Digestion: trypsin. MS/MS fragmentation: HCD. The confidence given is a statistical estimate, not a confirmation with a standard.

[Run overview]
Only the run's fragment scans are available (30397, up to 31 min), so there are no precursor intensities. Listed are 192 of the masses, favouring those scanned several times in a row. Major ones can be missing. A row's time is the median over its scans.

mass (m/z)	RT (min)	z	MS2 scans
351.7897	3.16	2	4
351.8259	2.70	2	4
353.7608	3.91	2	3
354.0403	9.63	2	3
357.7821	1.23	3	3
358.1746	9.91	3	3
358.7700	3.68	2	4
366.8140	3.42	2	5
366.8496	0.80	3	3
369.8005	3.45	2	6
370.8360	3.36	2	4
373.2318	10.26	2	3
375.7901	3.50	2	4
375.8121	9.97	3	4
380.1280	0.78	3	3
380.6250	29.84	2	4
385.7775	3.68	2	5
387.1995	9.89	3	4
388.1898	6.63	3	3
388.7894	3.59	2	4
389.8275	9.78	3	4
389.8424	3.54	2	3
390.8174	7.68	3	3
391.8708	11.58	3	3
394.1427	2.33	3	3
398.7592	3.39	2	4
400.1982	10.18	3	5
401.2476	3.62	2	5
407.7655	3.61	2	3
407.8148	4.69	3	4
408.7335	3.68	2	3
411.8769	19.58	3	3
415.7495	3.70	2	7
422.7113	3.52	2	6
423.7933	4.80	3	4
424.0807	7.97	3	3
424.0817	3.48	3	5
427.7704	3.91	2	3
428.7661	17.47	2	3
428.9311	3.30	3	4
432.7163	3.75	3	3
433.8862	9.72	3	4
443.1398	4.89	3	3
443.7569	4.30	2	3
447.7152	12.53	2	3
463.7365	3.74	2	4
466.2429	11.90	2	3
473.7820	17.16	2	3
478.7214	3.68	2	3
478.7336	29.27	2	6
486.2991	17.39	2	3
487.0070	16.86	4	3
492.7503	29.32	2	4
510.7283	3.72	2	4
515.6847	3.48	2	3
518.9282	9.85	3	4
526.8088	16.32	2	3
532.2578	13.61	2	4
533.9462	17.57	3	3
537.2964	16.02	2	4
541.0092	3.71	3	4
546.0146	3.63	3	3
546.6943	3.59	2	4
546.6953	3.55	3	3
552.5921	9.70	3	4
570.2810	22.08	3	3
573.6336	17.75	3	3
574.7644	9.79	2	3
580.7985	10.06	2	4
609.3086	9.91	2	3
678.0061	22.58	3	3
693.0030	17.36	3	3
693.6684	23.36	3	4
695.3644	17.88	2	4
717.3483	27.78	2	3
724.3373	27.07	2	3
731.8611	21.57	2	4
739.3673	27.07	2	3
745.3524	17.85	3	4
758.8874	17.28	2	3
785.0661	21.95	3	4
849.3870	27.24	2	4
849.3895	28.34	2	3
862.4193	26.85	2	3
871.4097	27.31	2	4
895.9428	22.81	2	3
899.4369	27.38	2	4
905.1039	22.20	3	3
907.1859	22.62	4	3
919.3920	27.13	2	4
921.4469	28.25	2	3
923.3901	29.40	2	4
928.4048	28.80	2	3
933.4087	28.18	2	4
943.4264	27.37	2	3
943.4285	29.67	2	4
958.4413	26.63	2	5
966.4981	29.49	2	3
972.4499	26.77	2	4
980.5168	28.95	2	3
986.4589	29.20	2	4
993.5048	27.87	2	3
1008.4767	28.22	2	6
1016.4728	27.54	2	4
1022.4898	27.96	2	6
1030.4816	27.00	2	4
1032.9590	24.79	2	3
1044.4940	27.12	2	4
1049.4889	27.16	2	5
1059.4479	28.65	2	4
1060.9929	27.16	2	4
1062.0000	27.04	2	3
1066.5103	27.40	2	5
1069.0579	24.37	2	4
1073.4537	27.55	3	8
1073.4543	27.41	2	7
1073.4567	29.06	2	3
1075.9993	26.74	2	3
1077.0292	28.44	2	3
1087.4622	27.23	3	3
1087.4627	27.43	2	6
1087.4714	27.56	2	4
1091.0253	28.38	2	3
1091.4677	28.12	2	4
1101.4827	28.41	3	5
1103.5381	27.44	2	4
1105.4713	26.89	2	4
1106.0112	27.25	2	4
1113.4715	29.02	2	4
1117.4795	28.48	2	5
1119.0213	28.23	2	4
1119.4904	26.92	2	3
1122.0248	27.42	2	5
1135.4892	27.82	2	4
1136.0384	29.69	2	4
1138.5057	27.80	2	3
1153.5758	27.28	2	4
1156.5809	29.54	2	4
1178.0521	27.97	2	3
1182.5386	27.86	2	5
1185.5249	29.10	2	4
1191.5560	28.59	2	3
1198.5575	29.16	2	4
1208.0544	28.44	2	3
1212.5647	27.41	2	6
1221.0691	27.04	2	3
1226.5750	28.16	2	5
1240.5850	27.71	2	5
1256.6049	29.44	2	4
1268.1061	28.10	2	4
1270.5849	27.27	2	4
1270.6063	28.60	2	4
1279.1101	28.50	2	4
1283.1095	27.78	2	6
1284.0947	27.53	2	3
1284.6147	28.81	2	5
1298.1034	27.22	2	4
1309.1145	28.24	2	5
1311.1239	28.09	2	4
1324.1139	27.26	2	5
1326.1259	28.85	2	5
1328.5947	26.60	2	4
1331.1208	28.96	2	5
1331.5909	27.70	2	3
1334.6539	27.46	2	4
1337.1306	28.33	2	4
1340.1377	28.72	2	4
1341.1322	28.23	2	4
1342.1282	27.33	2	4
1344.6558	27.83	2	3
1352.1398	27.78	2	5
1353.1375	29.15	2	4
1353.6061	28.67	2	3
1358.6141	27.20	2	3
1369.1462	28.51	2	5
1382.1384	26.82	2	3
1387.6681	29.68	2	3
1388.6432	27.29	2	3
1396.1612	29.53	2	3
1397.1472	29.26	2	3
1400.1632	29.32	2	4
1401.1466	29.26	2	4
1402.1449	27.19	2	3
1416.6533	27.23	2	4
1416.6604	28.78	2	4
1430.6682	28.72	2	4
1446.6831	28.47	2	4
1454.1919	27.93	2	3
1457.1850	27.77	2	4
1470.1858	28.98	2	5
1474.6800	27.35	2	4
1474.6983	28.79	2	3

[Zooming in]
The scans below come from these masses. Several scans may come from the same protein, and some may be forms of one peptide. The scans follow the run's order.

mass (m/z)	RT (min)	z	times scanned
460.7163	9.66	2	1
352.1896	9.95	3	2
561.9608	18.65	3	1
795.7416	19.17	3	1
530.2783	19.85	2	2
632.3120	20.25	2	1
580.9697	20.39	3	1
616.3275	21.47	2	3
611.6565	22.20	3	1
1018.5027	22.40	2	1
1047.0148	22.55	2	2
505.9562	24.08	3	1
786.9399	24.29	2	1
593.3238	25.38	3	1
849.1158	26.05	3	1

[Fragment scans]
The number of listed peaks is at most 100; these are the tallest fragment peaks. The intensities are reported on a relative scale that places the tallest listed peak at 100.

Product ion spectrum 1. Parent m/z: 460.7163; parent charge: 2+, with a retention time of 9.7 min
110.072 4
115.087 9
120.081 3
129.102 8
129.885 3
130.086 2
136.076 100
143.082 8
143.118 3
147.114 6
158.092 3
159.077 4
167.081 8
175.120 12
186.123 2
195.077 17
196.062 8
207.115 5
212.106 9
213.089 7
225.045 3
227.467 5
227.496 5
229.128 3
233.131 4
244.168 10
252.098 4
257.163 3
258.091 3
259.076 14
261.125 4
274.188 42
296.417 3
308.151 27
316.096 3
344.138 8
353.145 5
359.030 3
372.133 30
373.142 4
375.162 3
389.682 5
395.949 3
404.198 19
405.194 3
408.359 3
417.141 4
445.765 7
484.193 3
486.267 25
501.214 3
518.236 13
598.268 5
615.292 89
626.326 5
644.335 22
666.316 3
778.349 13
Annotation:
115.09,a2
129.10,y1-H2O
130.09,y1-NH3
136.08,Y immonium
143.08,b2
147.11,y1
233.13,int. YP-CO
244.17,y2
258.09,int. C(+57.02)P
261.13,int. YP
308.15,y5++
372.13,int. PNC(+57.02)
389.68,y6++
404.20,y3
501.21,y4-NH3
518.24,y4
598.27,y5-NH3
615.29,y5
778.35,y6
Rank 1: AAYPNC(+57.02)PK
Reliability: 0.95

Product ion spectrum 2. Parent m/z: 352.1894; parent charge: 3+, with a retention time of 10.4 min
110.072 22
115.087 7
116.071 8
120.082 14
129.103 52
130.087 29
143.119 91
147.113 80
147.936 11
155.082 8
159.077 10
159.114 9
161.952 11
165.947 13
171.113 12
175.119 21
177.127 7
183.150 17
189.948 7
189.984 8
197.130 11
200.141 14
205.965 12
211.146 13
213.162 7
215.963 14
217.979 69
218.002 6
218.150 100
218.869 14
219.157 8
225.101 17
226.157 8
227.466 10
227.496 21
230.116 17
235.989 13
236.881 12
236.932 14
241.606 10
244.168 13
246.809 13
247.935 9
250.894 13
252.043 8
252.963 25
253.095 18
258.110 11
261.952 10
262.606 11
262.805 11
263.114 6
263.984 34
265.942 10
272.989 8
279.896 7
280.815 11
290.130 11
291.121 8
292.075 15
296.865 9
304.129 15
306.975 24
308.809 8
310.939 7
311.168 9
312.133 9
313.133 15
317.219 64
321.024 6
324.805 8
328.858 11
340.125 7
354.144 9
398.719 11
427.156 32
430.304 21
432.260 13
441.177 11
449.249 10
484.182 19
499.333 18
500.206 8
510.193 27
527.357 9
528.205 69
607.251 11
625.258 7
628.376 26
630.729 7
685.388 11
Annotation:
110.07,H immonium
129.10,y1-H2O
130.09,y1-NH3
147.11,y1
159.11,y3++
200.14,y2-H2O
218.15,y2
304.13,b6-H2O++
312.13,b3
313.13,b6++
317.22,y3
340.13,int. SHD
354.14,int. HDT
427.16,b4
430.30,y4
441.18,int. SHDT
510.19,b5-H2O
527.36,y5
528.21,b5
607.25,b6-H2O
625.26,b6
Rank 1: SSHDTPIVAK
Reliability: 0.99

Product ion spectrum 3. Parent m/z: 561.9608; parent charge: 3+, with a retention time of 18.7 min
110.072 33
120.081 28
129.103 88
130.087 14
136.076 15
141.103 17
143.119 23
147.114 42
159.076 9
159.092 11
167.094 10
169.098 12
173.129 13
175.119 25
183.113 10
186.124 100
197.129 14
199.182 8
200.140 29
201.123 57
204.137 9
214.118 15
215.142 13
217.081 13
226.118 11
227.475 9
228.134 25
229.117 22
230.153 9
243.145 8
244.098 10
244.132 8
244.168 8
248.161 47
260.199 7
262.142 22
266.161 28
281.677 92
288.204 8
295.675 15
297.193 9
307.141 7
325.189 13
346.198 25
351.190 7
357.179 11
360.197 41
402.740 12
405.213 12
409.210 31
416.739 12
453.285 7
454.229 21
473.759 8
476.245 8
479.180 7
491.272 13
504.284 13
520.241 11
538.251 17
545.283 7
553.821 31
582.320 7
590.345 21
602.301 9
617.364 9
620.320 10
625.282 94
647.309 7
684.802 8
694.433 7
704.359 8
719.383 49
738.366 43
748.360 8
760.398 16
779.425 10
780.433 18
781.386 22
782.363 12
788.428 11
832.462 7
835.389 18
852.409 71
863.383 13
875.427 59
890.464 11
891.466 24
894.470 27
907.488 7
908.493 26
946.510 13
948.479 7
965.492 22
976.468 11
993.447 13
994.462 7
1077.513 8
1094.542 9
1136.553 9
Annotation:
110.07,H immonium
120.08,F immonium
129.10,y1-H2O
130.09,y1-NH3
147.11,y1
226.12,int. PAG
228.13,int. AGV
244.13,y2-H2O
262.14,y2
266.16,b2
295.68,b6++
297.19,int. KPA
325.19,int. PAGV
351.19,b7-H2O++
357.18,int. EIN
360.20,b7++
409.21,y3
416.74,b8++
454.23,int. PAGVE
473.76,b9++
479.18,int. SEFD
491.27,b5
520.24,y4-H2O
538.25,y4
590.35,b6
625.28,y5
719.38,b7
738.37,y6
832.46,b8
835.39,y7-NH3
852.41,y7
946.51,b9
948.48,y8-NH3
965.49,y8
1077.51,y9-NH3
1094.54,y9
Rank 1: HKPAGVEINISEFDK
Reliability: 0.99

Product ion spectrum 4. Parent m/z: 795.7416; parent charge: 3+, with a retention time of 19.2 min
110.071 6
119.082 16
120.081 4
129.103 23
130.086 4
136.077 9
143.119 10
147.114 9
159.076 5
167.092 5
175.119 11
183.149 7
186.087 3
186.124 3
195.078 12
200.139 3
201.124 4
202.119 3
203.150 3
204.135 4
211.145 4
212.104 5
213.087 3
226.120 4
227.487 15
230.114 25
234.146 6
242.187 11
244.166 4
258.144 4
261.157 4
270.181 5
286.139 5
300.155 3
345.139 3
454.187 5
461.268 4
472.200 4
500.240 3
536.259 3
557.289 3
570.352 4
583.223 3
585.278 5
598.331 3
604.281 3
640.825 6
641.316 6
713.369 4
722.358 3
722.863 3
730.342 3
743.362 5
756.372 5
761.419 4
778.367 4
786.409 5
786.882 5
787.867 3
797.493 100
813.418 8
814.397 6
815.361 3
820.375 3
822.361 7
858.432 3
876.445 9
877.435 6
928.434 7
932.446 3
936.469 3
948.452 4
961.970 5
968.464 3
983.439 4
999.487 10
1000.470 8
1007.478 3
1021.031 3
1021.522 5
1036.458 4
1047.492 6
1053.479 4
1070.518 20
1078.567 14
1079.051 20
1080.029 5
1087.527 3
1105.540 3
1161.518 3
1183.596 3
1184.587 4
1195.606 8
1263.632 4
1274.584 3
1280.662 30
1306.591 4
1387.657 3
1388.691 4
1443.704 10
Annotation:
110.07,H immonium
129.10,y1-H2O
130.09,y1-NH3
136.08,Y immonium
147.11,y1
202.12,a2
212.10,b2-H2O
213.09,b2-NH3
230.11,b2
234.15,y2
286.14,int. N(+0.98)GL
300.16,int. LGE
345.14,b3
461.27,y4
500.24,y9++
598.33,y5
640.83,y12++
713.37,y13-H2O++
722.36,y13++
722.86,y13++ M+1
786.41,y14++
813.42,y7
814.40,b8
928.43,y8
999.49,y9
1021.03,y19++
1053.48,y10-NH3
1070.52,y10
1078.57,y20++
1087.53,b10-H2O
1105.54,b10
1183.60,y11
1184.59,b11-H2O
1263.63,y12-NH3
1280.66,y12
1443.70,y13
Rank 1: TQN(+0.98)GLGELKYPLAADTNHQVSK
Reliability: 0.90

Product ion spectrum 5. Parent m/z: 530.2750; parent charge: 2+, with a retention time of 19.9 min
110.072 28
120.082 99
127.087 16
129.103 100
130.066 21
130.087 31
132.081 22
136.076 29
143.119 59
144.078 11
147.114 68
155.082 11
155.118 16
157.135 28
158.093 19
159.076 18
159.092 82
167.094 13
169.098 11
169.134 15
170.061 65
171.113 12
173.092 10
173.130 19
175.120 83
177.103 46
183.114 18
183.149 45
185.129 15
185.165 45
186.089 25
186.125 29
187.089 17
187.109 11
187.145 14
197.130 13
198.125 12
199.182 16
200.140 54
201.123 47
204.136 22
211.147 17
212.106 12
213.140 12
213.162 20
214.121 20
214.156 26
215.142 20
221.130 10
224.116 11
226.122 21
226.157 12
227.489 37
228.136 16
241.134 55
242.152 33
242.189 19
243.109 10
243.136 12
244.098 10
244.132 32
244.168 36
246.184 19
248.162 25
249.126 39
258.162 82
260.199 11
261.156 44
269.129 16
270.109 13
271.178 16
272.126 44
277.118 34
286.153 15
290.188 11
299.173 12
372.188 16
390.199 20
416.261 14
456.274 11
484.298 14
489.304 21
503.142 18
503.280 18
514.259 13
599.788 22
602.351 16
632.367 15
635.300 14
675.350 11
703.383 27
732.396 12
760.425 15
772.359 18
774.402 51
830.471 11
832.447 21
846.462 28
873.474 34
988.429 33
Annotation:
129.10,y1-H2O
130.09,y1-NH3
147.11,y1
159.09,W immonium
243.14,y4-H2O++
244.13,y2-NH3
258.16,a2
261.16,y2
286.15,b2
372.19,y3-H2O
390.20,y3
503.28,y4
602.35,y5
774.40,y6
873.47,y7
Rank 1: WVD(+57.02)VLENK
Reliability: 0.90

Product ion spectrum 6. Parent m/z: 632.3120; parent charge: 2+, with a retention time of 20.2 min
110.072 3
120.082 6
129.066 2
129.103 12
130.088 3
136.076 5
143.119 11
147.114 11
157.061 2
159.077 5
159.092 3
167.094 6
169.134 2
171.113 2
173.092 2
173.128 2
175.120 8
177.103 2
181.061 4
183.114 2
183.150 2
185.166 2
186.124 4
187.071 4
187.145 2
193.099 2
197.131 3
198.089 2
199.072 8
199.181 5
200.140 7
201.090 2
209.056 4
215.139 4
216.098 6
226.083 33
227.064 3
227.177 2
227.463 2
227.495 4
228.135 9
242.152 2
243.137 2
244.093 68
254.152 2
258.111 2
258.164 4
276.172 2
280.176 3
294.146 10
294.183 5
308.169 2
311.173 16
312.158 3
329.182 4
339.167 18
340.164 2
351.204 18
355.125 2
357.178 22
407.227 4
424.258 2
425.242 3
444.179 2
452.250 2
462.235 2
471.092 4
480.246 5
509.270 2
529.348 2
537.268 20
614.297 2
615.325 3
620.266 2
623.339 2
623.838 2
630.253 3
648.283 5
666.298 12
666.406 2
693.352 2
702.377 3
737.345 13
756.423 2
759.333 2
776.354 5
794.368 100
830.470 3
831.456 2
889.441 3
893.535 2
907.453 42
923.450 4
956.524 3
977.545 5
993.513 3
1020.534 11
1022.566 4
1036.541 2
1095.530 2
Annotation:
120.08,F immonium
129.07,int. GA
129.10,y1-H2O
130.09,y1-NH3
143.12,int. LG-CO
147.11,y1
159.08,int. EG-CO
171.11,int. LG
187.07,int. EG
199.18,int. LL-CO
200.14,int. NL-CO
216.10,a2
226.08,b2-H2O
227.06,b2-NH3
227.18,int. LL
228.14,int. NL
242.15,int. LGA
244.09,b2
258.11,int. GAE
276.17,y2-H2O
294.18,y2
329.18,a3
339.17,b3-H2O
351.20,y3
357.18,b3
452.25,b4-H2O
462.24,y4-H2O
480.25,y4
509.27,b5-H2O
537.27,y5
737.35,y7
776.35,y8-H2O
794.37,y8
889.44,y9-H2O
907.45,y9
1020.53,y10
Rank 1: ENLLGAEGEGFK
Reliability: 0.99

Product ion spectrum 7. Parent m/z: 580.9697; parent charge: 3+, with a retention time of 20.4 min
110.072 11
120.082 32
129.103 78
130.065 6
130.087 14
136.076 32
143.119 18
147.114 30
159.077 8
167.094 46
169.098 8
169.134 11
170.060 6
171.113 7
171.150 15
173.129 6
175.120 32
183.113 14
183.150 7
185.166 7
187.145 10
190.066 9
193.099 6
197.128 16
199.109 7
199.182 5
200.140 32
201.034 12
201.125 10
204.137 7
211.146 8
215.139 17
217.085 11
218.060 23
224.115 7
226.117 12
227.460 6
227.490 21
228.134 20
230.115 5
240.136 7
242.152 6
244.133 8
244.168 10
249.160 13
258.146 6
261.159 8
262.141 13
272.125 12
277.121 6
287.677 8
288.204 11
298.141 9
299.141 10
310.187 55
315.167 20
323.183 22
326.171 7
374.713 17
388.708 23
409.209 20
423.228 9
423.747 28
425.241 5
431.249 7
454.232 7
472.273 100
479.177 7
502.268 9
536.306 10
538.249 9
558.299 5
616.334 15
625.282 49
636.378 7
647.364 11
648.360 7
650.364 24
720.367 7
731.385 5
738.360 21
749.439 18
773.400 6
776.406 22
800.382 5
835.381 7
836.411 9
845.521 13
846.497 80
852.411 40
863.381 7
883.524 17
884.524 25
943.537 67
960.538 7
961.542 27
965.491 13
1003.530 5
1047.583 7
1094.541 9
Relative to scan 3, this peptide measures about 57.03 Da heavier. Recurring here: scan 3's y2, y3, y4, y5, y6, y7, y8 and y9. Moved by the same mass, divided by the ion's charge: that scan's b2 to 323.18, b6 to 647.36, b7 to 776.41, b7++ to 388.71, b9 to 1003.53.
Annotation:
110.07,H immonium
120.08,F immonium
129.10,y1-H2O
130.09,y1-NH3
147.11,y1
167.09,a1
226.12,int. PAG
228.13,int. AGV
244.13,y2-H2O
262.14,y2
315.17,int. NIS
323.18,b2
388.71,b7++
409.21,y3
454.23,int. PAGVE
479.18,int. SEFD
502.27,b9++
538.25,y4
625.28,y5
647.36,b6
720.37,y6-H2O
731.39,b13-H2O++
738.36,y6
776.41,b7
835.38,y7-NH3
852.41,y7
965.49,y8
1003.53,b9
1094.54,y9
Rank 1: H(+57.02)KPAGVEINISEFDK
Reliability: 0.60
Other contenders: (+57.02)-HKPAGVEINISEFDK 0.05; HK(+57.02)PAGVEINISEFDK 0.05; none of these 0.30
Same sequence; the site is what is uncertain.

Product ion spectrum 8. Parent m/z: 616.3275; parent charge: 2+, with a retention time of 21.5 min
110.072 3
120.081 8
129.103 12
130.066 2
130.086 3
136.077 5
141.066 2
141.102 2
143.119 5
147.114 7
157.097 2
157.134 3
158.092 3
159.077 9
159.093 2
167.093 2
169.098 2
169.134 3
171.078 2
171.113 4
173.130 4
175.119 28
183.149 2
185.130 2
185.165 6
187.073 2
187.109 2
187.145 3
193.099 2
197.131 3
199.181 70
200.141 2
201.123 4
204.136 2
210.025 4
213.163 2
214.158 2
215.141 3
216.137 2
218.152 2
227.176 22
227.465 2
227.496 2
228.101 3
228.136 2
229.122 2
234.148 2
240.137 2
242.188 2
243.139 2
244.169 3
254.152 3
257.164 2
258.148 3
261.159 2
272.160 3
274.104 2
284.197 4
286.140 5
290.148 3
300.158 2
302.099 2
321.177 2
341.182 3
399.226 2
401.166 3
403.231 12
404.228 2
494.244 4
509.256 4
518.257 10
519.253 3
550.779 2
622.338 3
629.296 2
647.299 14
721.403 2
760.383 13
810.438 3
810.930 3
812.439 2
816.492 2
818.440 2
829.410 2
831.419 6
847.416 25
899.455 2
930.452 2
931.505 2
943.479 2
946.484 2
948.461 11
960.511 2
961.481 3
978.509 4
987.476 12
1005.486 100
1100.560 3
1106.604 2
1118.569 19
Annotation:
141.07,int. GT-H2O
143.12,int. LG-CO
158.09,y1-NH3
159.08,int. GT
171.11,int. LG
173.13,int. SL-CO
175.12,y1
199.18,a2
201.12,int. SL
227.18,b2
254.15,int. LGT-H2O
272.16,int. LGT
284.20,b3
290.15,y2
403.23,y3
494.24,y9-H2O++
518.26,y4
550.78,y10-H2O++
647.30,y5
760.38,y6
829.41,y7-H2O
847.42,y7
930.45,y8-H2O
948.46,y8
987.48,y9-H2O
1005.49,y9
1100.56,y10-H2O
1118.57,y10
Rank 1: ILGTSLEDIDR
Reliability: 0.99

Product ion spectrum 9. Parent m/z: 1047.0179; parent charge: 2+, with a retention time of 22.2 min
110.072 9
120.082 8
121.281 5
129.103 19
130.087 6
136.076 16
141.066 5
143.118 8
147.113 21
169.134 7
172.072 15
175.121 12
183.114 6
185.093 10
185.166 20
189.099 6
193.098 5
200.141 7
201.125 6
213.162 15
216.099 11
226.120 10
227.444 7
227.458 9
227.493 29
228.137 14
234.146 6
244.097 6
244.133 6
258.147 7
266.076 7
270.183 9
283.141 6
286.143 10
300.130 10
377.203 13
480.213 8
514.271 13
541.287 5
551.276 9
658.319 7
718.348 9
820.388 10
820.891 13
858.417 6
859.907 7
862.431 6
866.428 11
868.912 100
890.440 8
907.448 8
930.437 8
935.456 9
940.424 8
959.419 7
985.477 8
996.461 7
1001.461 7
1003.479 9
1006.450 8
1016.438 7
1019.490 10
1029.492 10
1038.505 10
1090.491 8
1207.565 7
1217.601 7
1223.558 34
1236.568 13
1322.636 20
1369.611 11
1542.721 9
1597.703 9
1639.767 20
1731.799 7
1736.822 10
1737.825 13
Annotation:
120.08,F immonium
129.10,y1-H2O
130.09,y1-NH3
136.08,Y immonium
147.11,y1
185.17,a2
213.16,b2
258.15,y2-H2O
270.18,b3
377.20,y3
514.27,int. PPGYV
820.39,y15++
820.89,y15++ M+1
859.91,y16-H2O++
868.91,y16++
1001.46,y9-H2O
1038.51,precursor-NH3++
1223.56,y11
1322.64,y12
1542.72,y14
1639.77,y15
1736.82,y16
1737.83,y16 M+1
Rank 1: LVGSPPGYVGFDD(+57.02)GGQLTEK
Reliability: 0.20
Other contenders: LVGSPPGYVGFD(+57.02)DGGQLTEK 0.20; none of these 0.60
Same sequence; the site is what is uncertain.

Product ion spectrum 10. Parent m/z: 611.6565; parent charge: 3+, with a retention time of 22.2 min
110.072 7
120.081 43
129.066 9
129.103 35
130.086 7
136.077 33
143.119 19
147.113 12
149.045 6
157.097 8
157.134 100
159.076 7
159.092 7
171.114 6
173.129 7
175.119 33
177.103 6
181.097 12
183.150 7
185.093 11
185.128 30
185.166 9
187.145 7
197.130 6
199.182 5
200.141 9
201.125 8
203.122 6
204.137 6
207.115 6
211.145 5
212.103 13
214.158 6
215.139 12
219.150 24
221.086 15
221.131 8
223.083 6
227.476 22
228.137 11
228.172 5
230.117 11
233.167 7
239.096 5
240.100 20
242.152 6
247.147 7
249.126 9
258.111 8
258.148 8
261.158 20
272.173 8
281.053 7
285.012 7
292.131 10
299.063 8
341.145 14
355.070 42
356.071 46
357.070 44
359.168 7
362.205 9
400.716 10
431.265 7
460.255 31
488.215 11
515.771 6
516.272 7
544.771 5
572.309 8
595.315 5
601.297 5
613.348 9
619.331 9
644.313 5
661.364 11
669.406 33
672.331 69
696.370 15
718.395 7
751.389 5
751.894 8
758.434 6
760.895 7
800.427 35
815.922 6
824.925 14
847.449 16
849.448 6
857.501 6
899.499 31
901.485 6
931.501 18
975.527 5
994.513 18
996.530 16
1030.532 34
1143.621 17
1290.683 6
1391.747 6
Annotation:
120.08,F immonium
157.13,a2
175.12,y1
185.13,b2
362.21,int. TFL
400.72,y7++
460.26,y4
515.77,y9++
516.27,y9++ M+1
572.31,y10++
672.33,y6
696.37,y12++
751.39,y13-H2O++
751.89,y13-NH3++
800.43,y7
815.92,y14-H2O++
824.93,y14++
899.50,y8
1030.53,y9
1143.62,y10
1290.68,y11
1391.75,y12
Rank 1: AIEQTFLMVKPDGVER
Reliability: 0.99

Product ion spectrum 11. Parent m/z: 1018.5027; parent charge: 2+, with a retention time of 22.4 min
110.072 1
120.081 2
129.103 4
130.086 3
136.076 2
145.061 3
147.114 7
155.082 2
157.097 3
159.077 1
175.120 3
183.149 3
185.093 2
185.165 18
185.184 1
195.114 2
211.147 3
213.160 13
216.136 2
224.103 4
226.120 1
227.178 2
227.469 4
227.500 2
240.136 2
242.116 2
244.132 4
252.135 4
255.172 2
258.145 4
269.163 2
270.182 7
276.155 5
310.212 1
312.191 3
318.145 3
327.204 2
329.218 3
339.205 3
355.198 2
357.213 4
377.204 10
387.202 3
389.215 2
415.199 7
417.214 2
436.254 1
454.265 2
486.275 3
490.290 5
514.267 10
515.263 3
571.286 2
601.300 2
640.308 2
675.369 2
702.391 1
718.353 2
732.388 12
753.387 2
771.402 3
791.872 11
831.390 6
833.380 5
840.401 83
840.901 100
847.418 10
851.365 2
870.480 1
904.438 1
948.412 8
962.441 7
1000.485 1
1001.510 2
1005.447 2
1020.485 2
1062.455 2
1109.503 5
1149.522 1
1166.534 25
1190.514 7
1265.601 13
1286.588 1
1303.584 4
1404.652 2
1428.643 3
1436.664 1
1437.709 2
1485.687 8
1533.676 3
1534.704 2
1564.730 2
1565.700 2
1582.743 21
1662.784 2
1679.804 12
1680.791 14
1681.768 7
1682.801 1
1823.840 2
Annotation:
120.08,F immonium
129.10,y1-H2O
130.09,y1-NH3
136.08,Y immonium
145.06,int. GS
147.11,y1
155.08,int. PG
157.10,int. VG
185.09,int. SP
185.17,a2
195.11,int. PP
213.16,b2
224.10,int. GSP-H2O
242.12,int. GSP
252.14,int. PPG
258.15,y2-H2O
270.18,b3
276.16,y2
318.15,int. PGY
329.22,a4
339.21,b4-H2O
357.21,b4
377.20,y3
415.20,int. PPGY
417.21,int. PGYV
436.25,b5-H2O
454.27,b5
490.29,y4
514.27,int. PPGYV
571.29,int. PPGYVG
675.37,y6
732.39,y7
753.39,b8-H2O
771.40,b8
791.87,y15++
831.39,y16-H2O++
840.40,y16++
840.90,y16++ M+1
847.42,y8
870.48,b9
962.44,y9
1109.50,y10
1149.52,y11-NH3
1166.53,y11
1265.60,y12
1286.59,b13-H2O
1428.64,y13
1485.69,y14
1564.73,y15-H2O
1565.70,y15-NH3
1582.74,y15
1662.78,y16-NH3
1679.80,y16
1823.84,y18
Rank 1: LVGSPPGYVGFDDGGQLTEK
Reliability: 0.99

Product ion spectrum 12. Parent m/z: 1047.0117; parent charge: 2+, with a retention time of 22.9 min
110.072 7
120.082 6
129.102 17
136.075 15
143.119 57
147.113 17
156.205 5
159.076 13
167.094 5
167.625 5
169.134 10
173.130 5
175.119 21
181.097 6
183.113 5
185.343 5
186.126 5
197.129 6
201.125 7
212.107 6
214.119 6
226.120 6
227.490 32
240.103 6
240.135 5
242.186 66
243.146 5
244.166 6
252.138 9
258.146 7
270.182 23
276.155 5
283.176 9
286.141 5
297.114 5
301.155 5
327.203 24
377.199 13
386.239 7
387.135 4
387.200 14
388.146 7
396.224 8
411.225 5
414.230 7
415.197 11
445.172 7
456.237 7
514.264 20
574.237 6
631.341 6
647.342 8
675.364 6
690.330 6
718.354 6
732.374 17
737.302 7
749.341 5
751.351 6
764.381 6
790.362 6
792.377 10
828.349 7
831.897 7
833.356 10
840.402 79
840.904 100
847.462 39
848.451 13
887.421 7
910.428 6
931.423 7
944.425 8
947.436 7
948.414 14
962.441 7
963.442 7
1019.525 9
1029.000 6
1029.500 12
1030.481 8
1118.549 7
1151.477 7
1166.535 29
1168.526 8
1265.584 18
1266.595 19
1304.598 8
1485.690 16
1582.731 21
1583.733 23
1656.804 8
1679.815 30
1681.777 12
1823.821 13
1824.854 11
Compared with scan 11, the neutral mass is about 57.02 Da heavier. Recurring here: scan 11's y9, y11, y12, y14, y15, y16, y16++ and y18. Moved by the same mass: scan 11's b2 to 270.18, b3 to 327.20, b4 to 414.23.
Annotation:
120.08,F immonium
129.10,y1-H2O
136.08,Y immonium
143.12,a1
147.11,y1
242.19,a2
258.15,y2-H2O
270.18,b2
276.16,y2
327.20,b3
377.20,y3
386.24,a4
396.22,b4-H2O
414.23,b4
415.20,int. PPGY
514.26,int. PPGYV
647.34,b7-H2O
675.36,y6
732.37,y7
831.90,y16-NH3++
840.40,y16++
840.90,y16++ M+1
944.43,y9-H2O
962.44,y9
963.44,y9 M+1
1166.54,y11
1265.58,y12
1266.60,y12 M+1
1485.69,y14
1582.73,y15
1583.73,y15 M+1
1679.82,y16
1823.82,y18
Rank 1: (+57.02)-LVGSPPGYVGFDDGGQLTEK
Reliability: 0.65
Other contenders: none of these 0.35

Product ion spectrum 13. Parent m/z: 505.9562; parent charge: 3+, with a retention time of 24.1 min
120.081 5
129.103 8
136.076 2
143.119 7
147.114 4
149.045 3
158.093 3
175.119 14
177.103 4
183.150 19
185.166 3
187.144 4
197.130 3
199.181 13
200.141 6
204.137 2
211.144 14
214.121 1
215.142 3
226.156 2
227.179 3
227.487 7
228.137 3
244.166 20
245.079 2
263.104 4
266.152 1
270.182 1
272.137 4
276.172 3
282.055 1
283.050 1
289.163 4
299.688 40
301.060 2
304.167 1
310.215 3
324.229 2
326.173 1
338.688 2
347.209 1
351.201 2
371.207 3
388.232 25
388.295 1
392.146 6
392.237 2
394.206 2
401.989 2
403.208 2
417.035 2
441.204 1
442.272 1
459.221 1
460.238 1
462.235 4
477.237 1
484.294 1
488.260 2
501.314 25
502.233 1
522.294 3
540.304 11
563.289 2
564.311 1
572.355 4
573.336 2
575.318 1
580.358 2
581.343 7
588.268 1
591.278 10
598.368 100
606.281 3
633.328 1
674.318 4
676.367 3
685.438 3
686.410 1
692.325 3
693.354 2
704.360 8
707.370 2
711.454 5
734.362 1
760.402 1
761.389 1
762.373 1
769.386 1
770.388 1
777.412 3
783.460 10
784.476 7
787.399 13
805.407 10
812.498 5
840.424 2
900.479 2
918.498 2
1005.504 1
Annotation:
120.08,F immonium
158.09,y1-NH3
175.12,y1
183.15,int. LP-CO
187.14,int. IT-CO
197.13,int. IT-H2O
200.14,b2
211.14,int. LP
214.12,int. VN
215.14,int. IT
245.08,int. DE
263.10,int. FD
272.14,y2-NH3
276.17,int. KF
289.16,y2
299.69,y5++
310.22,int. PLV
324.23,int. LPL
347.21,b3
371.21,y3-NH3
388.23,y3
392.15,int. FDE
394.21,b7-H2O++
403.21,b7++
462.24,b4
484.29,y4-NH3
501.31,y4
581.34,y5-NH3
591.28,b5
598.37,y5
676.37,a6
704.36,b6
711.45,y6
777.41,a7
787.40,b7-H2O
805.41,b7
812.50,y7
900.48,b8-H2O
918.50,b8
Rank 1: AKFDEITLPLVNR
Reliability: 0.99

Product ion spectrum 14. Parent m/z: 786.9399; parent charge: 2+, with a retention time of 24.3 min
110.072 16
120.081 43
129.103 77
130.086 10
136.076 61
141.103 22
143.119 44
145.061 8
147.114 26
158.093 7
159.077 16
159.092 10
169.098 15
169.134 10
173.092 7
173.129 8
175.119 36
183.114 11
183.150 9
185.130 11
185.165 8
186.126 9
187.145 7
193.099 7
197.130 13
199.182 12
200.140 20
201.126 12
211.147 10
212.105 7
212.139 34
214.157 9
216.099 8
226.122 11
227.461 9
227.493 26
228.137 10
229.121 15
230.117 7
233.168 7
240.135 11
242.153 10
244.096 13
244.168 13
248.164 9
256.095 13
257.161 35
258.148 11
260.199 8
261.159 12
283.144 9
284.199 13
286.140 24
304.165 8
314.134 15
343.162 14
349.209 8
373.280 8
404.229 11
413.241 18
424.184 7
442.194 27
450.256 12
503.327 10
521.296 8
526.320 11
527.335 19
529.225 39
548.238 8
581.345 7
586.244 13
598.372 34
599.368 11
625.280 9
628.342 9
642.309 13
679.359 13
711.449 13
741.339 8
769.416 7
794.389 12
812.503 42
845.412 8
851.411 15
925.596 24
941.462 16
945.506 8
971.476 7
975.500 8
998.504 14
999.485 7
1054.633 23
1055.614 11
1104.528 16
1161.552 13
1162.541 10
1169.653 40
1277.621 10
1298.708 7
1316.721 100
Relative to scan 13, the neutral mass is about 57.02 Da heavier. The peaks in common include scan 13's y1, y5, y6 and y7. Shifted by that mass: scan 13's b2 to 257.16, b3 to 404.23, b8 to 975.50.
Annotation:
120.08,F immonium
158.09,y1-NH3
175.12,y1
240.14,b2-NH3
257.16,b2
404.23,b3
581.35,y5-NH3
598.37,y5
711.45,y6
812.50,y7
845.41,b7-NH3
925.60,y8
975.50,b8
1054.63,y9
1169.65,y10
1298.71,y11-H2O
1316.72,y11
Rank 1: (+57.02)-AKFDEITLPLVNR
Reliability: 0.65
Other contenders: AK(+57.02)FDEITLPLVNR 0.05; none of these 0.30
Same sequence; the site is what is uncertain.

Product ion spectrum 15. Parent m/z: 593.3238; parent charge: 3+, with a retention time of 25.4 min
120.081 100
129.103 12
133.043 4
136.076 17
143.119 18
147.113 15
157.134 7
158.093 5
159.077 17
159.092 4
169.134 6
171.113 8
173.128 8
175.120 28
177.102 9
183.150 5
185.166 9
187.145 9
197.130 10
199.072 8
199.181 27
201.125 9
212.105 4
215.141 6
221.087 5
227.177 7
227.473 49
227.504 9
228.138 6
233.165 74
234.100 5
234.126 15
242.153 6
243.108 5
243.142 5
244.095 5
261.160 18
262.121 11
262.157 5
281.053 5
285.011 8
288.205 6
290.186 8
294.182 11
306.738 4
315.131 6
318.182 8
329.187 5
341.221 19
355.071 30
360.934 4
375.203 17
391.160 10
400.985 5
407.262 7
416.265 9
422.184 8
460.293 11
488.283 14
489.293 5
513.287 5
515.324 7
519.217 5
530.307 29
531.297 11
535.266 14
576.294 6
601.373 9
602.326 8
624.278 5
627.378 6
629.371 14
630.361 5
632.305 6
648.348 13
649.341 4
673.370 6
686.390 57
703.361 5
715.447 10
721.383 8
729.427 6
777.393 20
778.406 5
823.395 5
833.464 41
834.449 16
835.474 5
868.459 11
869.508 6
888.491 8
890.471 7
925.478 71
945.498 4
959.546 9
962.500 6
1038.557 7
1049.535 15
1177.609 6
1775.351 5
Annotation:
120.08,F immonium
158.09,y1-NH3
175.12,y1
199.18,a2
227.18,b2
288.21,y2
341.22,b3
375.20,int. INF
416.27,y3
460.29,a4
488.28,b4
513.29,y4-NH3
530.31,y4
601.37,b5
629.37,y5
686.39,y6
729.43,b6
833.46,y7
945.50,b8
962.50,y8
1049.54,y9
1177.61,y10
Rank 1: IINFLQSEFGVNQIR
Reliability: 0.99

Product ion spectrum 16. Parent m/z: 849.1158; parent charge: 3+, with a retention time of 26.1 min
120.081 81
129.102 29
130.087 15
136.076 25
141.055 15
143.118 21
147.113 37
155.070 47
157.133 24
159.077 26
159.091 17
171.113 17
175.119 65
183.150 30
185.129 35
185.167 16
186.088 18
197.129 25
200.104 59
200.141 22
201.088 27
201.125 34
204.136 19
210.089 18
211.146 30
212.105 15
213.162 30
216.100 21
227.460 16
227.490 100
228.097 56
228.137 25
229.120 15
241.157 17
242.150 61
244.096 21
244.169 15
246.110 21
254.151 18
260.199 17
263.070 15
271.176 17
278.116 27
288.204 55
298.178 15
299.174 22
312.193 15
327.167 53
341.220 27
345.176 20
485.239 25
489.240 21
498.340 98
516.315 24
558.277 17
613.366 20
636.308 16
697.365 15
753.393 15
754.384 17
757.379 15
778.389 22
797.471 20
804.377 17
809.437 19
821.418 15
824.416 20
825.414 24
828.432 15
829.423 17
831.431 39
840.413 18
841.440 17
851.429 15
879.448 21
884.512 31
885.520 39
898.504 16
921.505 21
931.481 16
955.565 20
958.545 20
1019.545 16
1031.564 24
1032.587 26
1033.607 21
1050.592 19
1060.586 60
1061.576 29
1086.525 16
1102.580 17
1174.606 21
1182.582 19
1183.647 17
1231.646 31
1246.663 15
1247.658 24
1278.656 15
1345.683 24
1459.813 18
Annotation:
120.08,F immonium
157.13,a2
175.12,y1
185.13,b2
241.16,y4-NH3++
271.18,y2-NH3
288.20,y2
298.18,y5-H2O++
299.17,int. LAN
485.24,b5
489.24,int. LLM(+15.99)D
498.34,y4
613.37,y5
824.42,b8
825.41,b8 M+1
884.51,y8
885.52,y8 M+1
1032.59,b10-H2O
1050.59,b10
Rank 1: ALANDPEILLM(+15.99)DEAFSALDPLIR picked at isotope +2
Reliability: 0.75
Other contenders: none of these 0.25

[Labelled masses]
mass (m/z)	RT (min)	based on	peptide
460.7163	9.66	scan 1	AAYPNC(+57.02)PK
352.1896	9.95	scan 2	SSHDTPIVAK
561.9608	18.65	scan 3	HKPAGVEINISEFDK
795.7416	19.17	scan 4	TQN(+0.98)GLGELKYPLAADTNHQVSK
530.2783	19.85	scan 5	WVD(+57.02)VLENK
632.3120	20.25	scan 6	ENLLGAEGEGFK
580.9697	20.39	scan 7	H(+57.02)KPAGVEINISEFDK (uncertain)
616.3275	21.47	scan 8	ILGTSLEDIDR
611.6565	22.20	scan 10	AIEQTFLMVKPDGVER
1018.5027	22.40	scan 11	LVGSPPGYVGFDDGGQLTEK
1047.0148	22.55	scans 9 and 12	(+57.02)-LVGSPPGYVGFDDGGQLTEK (uncertain)
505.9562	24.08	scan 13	AKFDEITLPLVNR
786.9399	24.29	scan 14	(+57.02)-AKFDEITLPLVNR (uncertain)
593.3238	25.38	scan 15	IINFLQSEFGVNQIR
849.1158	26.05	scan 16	ALANDPEILLM(+15.99)DEAFSALDPLIR picked at isotope +2 (uncertain)